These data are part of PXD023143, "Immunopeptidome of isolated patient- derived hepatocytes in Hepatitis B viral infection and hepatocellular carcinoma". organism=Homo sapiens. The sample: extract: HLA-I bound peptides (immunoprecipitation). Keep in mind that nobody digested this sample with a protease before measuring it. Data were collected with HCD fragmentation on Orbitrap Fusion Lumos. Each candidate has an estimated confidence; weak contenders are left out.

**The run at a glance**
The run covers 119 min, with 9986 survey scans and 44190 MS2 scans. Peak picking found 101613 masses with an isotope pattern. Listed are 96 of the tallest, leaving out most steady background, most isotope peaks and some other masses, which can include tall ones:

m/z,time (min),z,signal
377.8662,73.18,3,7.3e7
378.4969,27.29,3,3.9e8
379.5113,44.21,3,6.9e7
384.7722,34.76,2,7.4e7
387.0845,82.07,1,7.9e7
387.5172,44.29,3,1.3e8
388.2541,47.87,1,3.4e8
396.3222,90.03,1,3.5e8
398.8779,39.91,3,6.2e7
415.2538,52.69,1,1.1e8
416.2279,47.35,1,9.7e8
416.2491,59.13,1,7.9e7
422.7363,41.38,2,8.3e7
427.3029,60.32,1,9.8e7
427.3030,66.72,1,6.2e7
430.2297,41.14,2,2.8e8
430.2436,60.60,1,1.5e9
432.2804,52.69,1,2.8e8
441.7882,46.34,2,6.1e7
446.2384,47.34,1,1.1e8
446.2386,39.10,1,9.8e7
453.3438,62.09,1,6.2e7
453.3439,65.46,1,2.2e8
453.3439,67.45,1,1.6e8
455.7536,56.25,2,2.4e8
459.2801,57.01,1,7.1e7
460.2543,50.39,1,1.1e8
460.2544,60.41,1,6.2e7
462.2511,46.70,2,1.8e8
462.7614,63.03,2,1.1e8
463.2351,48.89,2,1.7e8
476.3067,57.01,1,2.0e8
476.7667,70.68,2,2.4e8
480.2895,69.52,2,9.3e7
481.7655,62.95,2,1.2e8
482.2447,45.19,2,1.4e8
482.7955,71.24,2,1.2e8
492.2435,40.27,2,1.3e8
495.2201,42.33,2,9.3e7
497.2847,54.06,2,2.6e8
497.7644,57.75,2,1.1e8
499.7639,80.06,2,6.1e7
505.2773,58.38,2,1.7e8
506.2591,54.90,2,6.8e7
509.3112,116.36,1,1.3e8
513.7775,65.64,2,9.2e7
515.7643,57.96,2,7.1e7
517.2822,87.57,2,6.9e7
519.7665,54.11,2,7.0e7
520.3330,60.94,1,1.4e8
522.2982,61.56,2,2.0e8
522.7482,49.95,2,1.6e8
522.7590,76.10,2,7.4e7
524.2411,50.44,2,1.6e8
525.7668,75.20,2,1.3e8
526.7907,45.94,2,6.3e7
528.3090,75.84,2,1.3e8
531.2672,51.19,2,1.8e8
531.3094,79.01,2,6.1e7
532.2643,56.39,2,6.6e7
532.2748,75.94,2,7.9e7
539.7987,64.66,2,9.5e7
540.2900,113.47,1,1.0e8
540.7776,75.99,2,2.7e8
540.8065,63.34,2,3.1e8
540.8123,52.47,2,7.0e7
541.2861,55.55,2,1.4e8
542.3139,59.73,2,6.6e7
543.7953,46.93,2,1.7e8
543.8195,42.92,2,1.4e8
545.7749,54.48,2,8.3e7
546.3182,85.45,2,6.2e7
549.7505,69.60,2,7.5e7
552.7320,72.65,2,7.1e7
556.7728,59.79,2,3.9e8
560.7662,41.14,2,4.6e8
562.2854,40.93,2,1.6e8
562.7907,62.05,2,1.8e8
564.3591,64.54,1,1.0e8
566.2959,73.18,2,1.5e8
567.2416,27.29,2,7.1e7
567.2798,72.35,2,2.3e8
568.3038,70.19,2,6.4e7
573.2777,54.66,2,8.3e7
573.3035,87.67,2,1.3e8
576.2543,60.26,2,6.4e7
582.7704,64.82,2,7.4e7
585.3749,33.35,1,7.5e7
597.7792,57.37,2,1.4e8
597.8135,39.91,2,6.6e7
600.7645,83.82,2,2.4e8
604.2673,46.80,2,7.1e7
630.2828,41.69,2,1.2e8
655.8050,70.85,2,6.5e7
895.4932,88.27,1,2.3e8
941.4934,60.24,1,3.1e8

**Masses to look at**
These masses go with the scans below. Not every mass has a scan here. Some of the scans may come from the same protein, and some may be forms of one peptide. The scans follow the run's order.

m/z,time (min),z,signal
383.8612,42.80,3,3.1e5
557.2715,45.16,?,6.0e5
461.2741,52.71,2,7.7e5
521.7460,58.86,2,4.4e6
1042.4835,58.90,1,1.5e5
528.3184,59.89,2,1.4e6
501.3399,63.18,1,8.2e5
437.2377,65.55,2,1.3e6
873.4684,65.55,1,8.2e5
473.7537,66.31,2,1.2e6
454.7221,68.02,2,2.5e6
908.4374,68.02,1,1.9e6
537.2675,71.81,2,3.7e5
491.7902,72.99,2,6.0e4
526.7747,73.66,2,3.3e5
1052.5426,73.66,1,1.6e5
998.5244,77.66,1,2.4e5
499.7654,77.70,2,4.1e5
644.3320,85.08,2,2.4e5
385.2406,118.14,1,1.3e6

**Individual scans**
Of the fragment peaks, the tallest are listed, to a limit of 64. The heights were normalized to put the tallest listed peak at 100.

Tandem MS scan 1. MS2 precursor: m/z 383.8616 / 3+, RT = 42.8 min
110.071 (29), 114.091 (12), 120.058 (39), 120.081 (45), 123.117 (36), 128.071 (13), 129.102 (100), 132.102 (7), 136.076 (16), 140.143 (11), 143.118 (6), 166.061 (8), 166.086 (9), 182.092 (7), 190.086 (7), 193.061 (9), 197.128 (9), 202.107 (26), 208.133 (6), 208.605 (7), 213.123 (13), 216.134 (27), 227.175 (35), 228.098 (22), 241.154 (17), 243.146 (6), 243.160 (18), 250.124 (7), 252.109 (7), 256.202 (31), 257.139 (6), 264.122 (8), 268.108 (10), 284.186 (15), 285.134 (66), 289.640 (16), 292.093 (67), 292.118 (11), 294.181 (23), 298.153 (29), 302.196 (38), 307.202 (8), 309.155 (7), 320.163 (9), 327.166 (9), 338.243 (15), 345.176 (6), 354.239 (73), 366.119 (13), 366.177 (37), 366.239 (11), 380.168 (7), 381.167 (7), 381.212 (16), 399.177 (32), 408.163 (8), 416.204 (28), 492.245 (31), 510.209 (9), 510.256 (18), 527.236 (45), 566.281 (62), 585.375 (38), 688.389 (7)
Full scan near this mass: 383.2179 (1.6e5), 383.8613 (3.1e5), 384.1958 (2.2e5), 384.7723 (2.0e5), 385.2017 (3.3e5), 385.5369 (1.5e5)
Peaks accounted for: 166.086 is y1; 294.181 is y2; 381.212 is y3; 510.256 is y4; 285.134 is b2; 399.177 is b3; 527.236 is b4; 264.122 is b4++; 492.245 is y4-H2O; 381.167 is b3-H2O; 510.209 is b4-NH3; 257.139 is a2; 327.166 is internal ESK-H2O; 345.176 is internal ESK; 380.168 is internal HNQ; 110.071 is H immonium; 120.081 is F immonium
Proposed peptide: FHNQIESKF
Match probability: 0.99
Source protein: Lipopolysaccharide-binding protein (LBP, P18428)

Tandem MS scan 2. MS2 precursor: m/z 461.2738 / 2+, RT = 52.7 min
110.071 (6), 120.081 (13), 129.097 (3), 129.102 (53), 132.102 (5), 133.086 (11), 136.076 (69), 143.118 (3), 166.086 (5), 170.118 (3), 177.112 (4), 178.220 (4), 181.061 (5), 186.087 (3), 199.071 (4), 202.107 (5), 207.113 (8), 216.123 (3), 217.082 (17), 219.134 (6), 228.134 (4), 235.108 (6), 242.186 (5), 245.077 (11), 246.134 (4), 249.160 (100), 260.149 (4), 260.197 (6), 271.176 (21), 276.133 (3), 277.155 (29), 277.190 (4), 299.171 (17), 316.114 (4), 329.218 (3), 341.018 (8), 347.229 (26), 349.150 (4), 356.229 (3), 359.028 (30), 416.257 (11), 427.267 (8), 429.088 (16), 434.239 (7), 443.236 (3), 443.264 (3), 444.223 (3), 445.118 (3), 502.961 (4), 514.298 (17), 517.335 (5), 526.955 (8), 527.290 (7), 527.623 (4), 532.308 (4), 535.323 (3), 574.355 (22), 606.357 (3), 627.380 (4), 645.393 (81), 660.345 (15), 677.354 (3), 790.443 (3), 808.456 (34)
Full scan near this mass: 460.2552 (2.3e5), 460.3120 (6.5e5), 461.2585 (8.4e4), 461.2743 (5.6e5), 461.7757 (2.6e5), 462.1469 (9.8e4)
Peaks accounted for: 132.102 is y1; 219.134 is y2; 347.229 is y3; 517.335 is y5; 574.355 is y6; 645.393 is y7; 808.456 is y8; 277.155 is b2; 790.443 is b8; 329.218 is y3-H2O; 627.380 is y7-H2O; 444.223 is b5-H2O; 249.160 is a2; 186.087 is internal AGG; 207.113 is internal YA-CO; 228.134 is internal GGI; 235.108 is internal YA; 242.186 is internal IK; 299.171 is internal AGGI; 349.150 is internal YAGG; 356.229 is internal GGIK; 136.076 is Y immonium
Proposed peptide: IYAGGIKSI
Match probability: 0.99
Source protein: Solute carrier family 12 member 4 (SLC12A4, Q9UP95)

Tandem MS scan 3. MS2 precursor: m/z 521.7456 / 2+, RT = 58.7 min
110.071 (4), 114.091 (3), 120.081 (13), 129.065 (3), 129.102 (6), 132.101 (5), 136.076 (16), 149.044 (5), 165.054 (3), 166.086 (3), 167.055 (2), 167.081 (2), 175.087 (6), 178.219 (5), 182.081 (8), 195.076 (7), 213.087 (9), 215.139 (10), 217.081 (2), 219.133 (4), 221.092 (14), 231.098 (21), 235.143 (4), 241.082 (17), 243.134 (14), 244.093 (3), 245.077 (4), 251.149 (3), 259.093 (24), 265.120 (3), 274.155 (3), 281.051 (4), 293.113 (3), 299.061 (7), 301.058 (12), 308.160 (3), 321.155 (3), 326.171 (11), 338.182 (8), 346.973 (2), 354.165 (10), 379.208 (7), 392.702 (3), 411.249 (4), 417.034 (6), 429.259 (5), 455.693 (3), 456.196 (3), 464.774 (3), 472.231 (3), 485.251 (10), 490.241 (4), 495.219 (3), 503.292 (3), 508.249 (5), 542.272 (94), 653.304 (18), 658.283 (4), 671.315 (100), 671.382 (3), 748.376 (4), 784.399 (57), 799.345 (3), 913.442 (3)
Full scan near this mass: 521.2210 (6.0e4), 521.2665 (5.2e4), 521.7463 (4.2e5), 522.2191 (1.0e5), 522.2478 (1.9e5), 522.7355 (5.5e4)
Peaks accounted for: 182.081 is y1; 338.182 is y2; 485.251 is y3; 542.272 is y4; 671.315 is y5; 784.399 is y6; 392.702 is y6++; 913.442 is y7; 259.093 is b2; 321.155 is y2-NH3; 653.304 is y5-H2O; 241.082 is b2-H2O; 354.165 is b3-H2O; 231.098 is a2; 215.139 is internal EI-CO; 243.134 is internal EI; 490.241 is internal EGFR; 120.081 is F immonium; 136.076 is Y immonium
Proposed peptide: EEIEGFRY
Match probability: 0.99
Source protein: Probable ATP-dependent RNA helicase DDX56 (DDX56, Q9NY93)

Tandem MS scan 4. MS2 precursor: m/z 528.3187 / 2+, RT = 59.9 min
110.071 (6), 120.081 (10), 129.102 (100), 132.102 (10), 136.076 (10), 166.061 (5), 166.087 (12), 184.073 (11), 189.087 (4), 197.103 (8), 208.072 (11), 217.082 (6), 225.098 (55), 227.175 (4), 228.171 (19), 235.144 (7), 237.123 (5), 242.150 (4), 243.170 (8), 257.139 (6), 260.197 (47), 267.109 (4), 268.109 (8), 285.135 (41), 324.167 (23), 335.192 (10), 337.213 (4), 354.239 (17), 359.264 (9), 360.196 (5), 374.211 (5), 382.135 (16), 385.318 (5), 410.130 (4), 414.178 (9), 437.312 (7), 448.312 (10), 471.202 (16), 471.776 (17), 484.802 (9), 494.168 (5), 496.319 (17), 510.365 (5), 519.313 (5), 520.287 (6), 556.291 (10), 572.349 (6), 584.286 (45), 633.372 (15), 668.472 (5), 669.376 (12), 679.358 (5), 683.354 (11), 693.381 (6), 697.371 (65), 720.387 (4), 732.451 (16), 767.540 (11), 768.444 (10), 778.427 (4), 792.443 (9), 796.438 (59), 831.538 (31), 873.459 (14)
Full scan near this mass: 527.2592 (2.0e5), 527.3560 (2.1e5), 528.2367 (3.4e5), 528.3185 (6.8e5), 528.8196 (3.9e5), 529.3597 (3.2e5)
Peaks accounted for: 132.102 is y1; 260.197 is y2; 359.264 is y3; 831.538 is y7; 484.802 is y8++; 225.098 is b2; 324.167 is b3; 471.202 is b4; 584.286 is b5; 697.371 is b6; 796.438 is b7; 243.170 is y2-NH3; 668.472 is y6-CH4SO; 767.540 is y7-CH4SO; 520.287 is b5-CH4SO; 633.372 is b6-CH4SO; 679.358 is b6-H2O; 778.427 is b7-H2O; 197.103 is a2; 556.291 is a5; 669.376 is a6; 768.444 is a7; 496.319 is prec-CH4SO++; 519.313 is prec-H2O++; 227.175 is internal LI; 228.171 is internal VK; 360.196 is internal VM[Oxidation]L; 374.211 is internal M[Oxidation]LI; 110.071 is H immonium
Proposed peptide: SHVM[Oxidation]LIVKI
Match probability: 0.99
Source protein: Solute carrier organic anion transporter family member 1B1 (SLCO1B1, Q9Y6L6)

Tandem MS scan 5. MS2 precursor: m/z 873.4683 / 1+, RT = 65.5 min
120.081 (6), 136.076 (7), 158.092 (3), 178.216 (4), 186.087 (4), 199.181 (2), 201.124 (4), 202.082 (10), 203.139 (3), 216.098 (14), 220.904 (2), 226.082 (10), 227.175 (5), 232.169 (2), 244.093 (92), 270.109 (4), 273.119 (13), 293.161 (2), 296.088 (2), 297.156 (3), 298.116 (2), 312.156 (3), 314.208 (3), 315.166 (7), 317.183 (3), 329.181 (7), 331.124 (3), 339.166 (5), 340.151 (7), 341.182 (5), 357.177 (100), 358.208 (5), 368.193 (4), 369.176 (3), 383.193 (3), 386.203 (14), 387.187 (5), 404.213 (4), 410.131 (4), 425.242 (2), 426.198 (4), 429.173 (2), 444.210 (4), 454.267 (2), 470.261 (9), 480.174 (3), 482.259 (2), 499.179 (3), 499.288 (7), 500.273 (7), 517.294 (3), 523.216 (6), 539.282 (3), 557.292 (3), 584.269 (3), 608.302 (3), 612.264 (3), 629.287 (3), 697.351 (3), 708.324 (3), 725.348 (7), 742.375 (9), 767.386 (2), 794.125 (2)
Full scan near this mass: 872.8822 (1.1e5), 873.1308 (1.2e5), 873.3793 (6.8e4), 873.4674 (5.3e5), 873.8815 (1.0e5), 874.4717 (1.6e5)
Peaks accounted for: 203.139 is y2; 317.183 is y3; 404.213 is y4; 517.294 is y5; 244.093 is b2; 357.177 is b3; 470.261 is b4; 557.292 is b5; 742.375 is b7; 386.203 is y4-H2O; 387.187 is y4-NH3; 499.288 is y5-H2O; 500.273 is y5-NH3; 539.282 is b5-H2O; 725.348 is b7-NH3; 216.098 is a2; 329.181 is a3; 158.092 is internal NA-CO; 186.087 is internal NA; 199.181 is internal IL-CO; 201.124 is internal LS; 202.082 is internal SN; 227.175 is internal IL; 273.119 is internal SNA; 297.156 is internal LSN-H2O; 314.208 is internal ILS; 315.166 is internal LSN
Proposed peptide: NEILSNAL
Match probability: 0.99
Source protein: Heterogeneous nuclear ribonucleoprotein M (HNRNPM, P52272)

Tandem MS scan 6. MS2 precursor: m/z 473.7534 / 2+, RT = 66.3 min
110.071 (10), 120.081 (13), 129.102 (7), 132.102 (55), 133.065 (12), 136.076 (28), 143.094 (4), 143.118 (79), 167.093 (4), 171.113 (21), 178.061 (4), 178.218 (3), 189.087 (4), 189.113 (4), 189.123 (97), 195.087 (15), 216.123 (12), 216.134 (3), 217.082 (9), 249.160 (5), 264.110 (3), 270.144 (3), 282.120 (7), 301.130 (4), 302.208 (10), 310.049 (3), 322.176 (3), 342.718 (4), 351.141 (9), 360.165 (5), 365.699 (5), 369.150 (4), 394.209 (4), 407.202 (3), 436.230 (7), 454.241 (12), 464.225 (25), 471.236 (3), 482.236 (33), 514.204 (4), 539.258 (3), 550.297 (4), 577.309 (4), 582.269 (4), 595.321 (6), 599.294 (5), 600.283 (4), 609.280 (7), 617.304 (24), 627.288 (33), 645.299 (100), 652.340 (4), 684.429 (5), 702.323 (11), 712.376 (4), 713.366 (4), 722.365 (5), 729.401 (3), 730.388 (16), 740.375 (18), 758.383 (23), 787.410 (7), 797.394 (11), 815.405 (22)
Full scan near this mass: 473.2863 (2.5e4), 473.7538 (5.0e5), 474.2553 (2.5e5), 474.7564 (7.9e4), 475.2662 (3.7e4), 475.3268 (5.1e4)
Peaks accounted for: 132.102 is y1; 189.123 is y2; 302.208 is y3; 195.087 is b2; 282.120 is b3; 369.150 is b4; 482.236 is b5; 645.299 is b6; 758.383 is b7; 815.405 is b8; 171.113 is y2-H2O; 264.110 is b3-H2O; 351.141 is b4-H2O; 464.225 is b5-H2O; 627.288 is b6-H2O; 740.375 is b7-H2O; 797.394 is b8-H2O; 167.093 is a2; 454.241 is a5; 617.304 is a6; 730.388 is a7; 787.410 is a8; 110.071 is H immonium; 136.076 is Y immonium
Proposed peptide: GHSSLYLGI
Match probability: 0.99
Source protein: Solute carrier organic anion transporter family member 1B1 (SLCO1B1, Q9Y6L6)

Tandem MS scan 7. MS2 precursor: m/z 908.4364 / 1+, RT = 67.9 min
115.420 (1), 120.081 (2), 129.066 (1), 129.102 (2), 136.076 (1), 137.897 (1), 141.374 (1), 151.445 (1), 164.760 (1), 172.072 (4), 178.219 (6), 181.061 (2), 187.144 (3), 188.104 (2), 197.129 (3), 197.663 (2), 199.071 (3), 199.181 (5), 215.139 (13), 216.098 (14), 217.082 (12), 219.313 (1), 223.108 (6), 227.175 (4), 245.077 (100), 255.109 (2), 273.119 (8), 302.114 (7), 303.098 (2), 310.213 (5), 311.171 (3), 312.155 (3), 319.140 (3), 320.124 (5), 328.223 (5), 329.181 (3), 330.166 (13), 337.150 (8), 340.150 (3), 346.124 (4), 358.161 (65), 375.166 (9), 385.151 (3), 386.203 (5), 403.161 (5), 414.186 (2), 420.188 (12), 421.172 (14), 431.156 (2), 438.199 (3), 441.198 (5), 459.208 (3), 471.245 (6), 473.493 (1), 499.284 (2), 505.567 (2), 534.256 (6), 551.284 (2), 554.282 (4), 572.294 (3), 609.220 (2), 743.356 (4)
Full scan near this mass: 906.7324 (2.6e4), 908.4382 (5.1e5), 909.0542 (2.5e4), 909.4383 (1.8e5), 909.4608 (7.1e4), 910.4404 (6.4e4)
Peaks accounted for: 223.108 is y2; 337.150 is y3; 438.199 is y4; 551.284 is y5; 245.077 is b2; 358.161 is b3; 471.245 is b4; 572.294 is b5; 743.356 is b7; 319.140 is y3-H2O; 420.188 is y4-H2O; 421.172 is y4-NH3; 534.256 is y5-NH3; 554.282 is b5-H2O; 217.082 is a2; 330.166 is a3; 172.072 is internal NG; 187.144 is internal IT-CO; 188.104 is internal TN-CO; 197.129 is internal IT-H2O; 199.181 is internal II-CO; 215.139 is internal IT; 216.098 is internal TN; 227.175 is internal II; 255.109 is internal TNG-H2O; 273.119 is internal TNG; 310.213 is internal IIT-H2O; 311.171 is internal ITN-H2O; 328.223 is internal IIT; 329.181 is internal ITN; 386.203 is internal ITNG; 120.081 is F immonium
Proposed peptide: DEIITNGF
Match probability: 0.99
Source protein: NAD-dependent protein deacetylase sirtuin-1 (SIRT1, Q96EB6)

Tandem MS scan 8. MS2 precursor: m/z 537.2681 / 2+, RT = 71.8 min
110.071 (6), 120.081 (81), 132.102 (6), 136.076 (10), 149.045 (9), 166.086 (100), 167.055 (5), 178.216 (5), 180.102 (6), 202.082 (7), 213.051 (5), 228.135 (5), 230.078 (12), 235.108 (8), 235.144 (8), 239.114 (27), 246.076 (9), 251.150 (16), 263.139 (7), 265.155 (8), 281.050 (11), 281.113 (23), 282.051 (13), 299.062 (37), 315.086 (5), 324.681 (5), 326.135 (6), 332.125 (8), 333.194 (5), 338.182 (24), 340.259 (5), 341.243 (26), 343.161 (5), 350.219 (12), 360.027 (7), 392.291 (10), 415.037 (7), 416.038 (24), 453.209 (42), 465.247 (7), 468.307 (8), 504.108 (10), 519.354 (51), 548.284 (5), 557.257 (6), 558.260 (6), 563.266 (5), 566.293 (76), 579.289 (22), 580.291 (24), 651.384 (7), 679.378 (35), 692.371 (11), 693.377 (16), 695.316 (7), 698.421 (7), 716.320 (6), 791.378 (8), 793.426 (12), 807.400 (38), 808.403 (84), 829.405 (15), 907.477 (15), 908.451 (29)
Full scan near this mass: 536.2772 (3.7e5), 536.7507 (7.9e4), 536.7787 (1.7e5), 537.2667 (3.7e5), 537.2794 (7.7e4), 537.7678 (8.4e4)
Peaks accounted for: 166.086 is y1; 281.113 is y2; 239.114 is b2; 338.182 is b3; 453.209 is b4; 566.293 is b5; 679.378 is b6; 793.426 is b7; 908.451 is b8; 548.284 is b5-H2O; 651.384 is a6; 202.082 is internal ND-CO; 228.135 is internal LN; 230.078 is internal ND; 343.161 is internal LND; 110.071 is H immonium; 120.081 is F immonium
Proposed peptide: THVDILNDF
Match probability: 0.99
Source protein: Uridine 5'-monophosphate synthase (UMPS, P11172)
Likely also present: IHVDNIDVF [z=2] - 251.150 is b2; 265.155 is y2; 350.219 is b3; 465.247 is b4; 579.289 is b5; 692.371 is b6; 807.400 is b7

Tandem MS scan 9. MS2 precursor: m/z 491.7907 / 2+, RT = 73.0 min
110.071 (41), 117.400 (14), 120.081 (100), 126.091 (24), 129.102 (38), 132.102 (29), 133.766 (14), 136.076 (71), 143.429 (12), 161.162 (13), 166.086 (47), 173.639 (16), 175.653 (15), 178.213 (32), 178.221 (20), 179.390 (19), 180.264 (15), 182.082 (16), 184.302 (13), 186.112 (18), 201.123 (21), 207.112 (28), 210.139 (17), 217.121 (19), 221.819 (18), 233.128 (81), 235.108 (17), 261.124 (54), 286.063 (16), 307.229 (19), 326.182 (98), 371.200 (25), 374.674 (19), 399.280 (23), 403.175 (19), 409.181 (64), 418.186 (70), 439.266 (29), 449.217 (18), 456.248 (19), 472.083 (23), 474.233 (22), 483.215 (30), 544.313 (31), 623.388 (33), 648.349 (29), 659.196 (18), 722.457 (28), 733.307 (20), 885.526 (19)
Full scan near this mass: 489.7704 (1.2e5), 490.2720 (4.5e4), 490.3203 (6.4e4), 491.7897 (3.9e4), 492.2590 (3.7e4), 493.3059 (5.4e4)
Peaks accounted for: 132.102 is y1; 326.182 is y3; 439.266 is y4; 623.388 is y6; 722.457 is y7; 885.526 is y8; 261.124 is b2; 544.313 is b5; 233.128 is a2; 110.071 is H immonium; 136.076 is Y immonium
Proposed peptide: PYVALIHGI
Match probability: 0.99
Source protein: 3-hydroxyisobutyryl-CoA hydrolase, mitochondrial (HIBCH, Q6NVY1)

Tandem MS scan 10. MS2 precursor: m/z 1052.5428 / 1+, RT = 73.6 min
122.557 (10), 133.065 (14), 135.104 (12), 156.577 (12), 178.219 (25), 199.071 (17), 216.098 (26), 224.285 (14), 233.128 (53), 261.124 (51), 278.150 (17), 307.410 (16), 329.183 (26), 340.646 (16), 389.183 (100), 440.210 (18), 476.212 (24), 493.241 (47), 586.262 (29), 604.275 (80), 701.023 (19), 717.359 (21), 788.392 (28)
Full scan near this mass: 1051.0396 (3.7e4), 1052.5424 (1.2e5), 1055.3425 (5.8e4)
Peaks accounted for: 261.124 is b2; 389.183 is b3; 476.212 is b4; 604.275 is b5; 717.359 is b6; 788.392 is b7; 586.262 is b5-H2O; 233.128 is a2; 216.098 is internal QS; 329.183 is internal SQI
Proposed peptide: PYQSQIAVF
Match probability: 0.99
Source protein: Cell cycle checkpoint protein RAD17 (RAD17, O75943)

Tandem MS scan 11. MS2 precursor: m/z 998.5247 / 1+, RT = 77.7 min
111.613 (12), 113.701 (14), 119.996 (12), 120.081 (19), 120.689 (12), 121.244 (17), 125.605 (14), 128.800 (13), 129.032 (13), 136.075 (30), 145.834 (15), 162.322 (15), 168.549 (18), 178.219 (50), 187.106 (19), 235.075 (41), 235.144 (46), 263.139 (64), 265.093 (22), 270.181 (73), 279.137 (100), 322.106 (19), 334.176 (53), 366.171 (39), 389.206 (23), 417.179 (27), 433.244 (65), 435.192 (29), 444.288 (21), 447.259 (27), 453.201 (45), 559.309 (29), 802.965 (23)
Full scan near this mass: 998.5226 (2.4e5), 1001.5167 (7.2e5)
Peaks accounted for: 279.137 is y2; 366.171 is y3; 453.201 is y4; 263.139 is b2; 433.244 is b4; 389.206 is y4-CH4SO; 435.192 is y4-H2O; 559.309 is y6-CH4SO; 235.144 is a2; 235.075 is internal SM[Oxidation]; 322.106 is internal SSM[Oxidation]; 334.176 is internal YLG; 447.259 is internal YLGL; 136.075 is Y immonium
Proposed peptide: VYLGLSSM[Oxidation]L
Match probability: 0.99
Source protein: Solute carrier organic anion transporter family member 1B1 (SLCO1B1, Q9Y6L6)

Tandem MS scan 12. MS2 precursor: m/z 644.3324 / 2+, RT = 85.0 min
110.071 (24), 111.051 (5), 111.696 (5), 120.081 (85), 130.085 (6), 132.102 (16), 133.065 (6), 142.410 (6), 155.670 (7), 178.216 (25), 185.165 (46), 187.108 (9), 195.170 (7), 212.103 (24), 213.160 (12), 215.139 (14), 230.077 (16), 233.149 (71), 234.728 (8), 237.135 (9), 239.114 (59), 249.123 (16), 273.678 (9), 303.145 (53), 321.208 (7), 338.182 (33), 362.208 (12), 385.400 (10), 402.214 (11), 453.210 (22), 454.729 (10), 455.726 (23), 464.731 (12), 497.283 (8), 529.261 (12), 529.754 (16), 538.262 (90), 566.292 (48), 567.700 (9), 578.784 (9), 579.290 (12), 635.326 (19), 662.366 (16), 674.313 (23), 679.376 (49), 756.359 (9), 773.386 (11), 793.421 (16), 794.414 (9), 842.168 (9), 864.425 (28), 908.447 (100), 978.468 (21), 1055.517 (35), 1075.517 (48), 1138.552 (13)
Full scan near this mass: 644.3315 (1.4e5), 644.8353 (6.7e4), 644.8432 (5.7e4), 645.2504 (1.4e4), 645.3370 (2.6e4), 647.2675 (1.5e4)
Compared with scan 8, this peptide measures about 214.13 Da heavier. Recurring here: scan 8's b2, b3, b4, b5, b6, b7 and b8.
Peaks accounted for: 132.102 is y1; 233.149 is y2; 239.114 is b2; 338.182 is b3; 453.210 is b4; 566.292 is b5; 679.376 is b6; 793.421 is b7; 908.447 is b8; 454.729 is b8++; 1055.517 is b9; 578.784 is b10++; 215.139 is y2-H2O; 362.208 is y3-H2O; 1138.552 is b10-H2O; 635.326 is prec-H2O++; 230.077 is internal ND; 237.135 is internal HV; 249.123 is internal FT; 110.071 is H immonium; 120.081 is F immonium; 579.290 is b10++ isotope
Proposed peptide: THVDILNDFTL
Match probability: 0.99
Source protein: Uridine 5'-monophosphate synthase (UMPS, P11172)

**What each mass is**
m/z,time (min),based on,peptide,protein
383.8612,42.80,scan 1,FHNQIESKF,LBP
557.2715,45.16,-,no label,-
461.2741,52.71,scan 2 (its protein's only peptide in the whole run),IYAGGIKSI,SLC12A4 (rests on one peptide)
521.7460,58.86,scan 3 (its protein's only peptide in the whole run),EEIEGFRY,DDX56 (rests on one peptide)
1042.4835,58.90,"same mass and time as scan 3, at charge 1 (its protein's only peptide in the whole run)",EEIEGFRY,DDX56 (rests on one peptide)
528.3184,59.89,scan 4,SHVM[Oxidation]LIVKI,SLCO1B1
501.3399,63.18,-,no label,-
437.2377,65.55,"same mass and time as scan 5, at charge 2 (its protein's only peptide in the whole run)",NEILSNAL,HNRNPM (rests on one peptide)
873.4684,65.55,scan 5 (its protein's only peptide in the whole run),NEILSNAL,HNRNPM (rests on one peptide)
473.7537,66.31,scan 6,GHSSLYLGI,SLCO1B1
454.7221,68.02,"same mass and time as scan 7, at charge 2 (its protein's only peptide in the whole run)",DEIITNGF,SIRT1 (rests on one peptide)
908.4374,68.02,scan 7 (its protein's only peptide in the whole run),DEIITNGF,SIRT1 (rests on one peptide)
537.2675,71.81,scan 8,THVDILNDF,UMPS
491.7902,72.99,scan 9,PYVALIHGI,HIBCH
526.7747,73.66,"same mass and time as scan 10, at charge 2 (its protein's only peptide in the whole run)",PYQSQIAVF,RAD17 (rests on one peptide)
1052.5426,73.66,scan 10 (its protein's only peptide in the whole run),PYQSQIAVF,RAD17 (rests on one peptide)
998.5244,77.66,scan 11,VYLGLSSM[Oxidation]L,SLCO1B1
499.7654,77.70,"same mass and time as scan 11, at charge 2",VYLGLSSM[Oxidation]L,SLCO1B1
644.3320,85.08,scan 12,THVDILNDFTL,UMPS
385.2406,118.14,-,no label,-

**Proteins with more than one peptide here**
- Scans 4, 6 and 11: 3 peptides of Solute carrier organic anion transporter family member 1B1 (SLCO1B1, Q9Y6L6). These scans cover residues 203-211, 554-562 and 624-632 of its 691 residues.
- Scans 8 and 12: 2 peptides of Uridine 5'-monophosphate synthase (UMPS, P11172). These scans cover residues 282-292 of its 480 residues.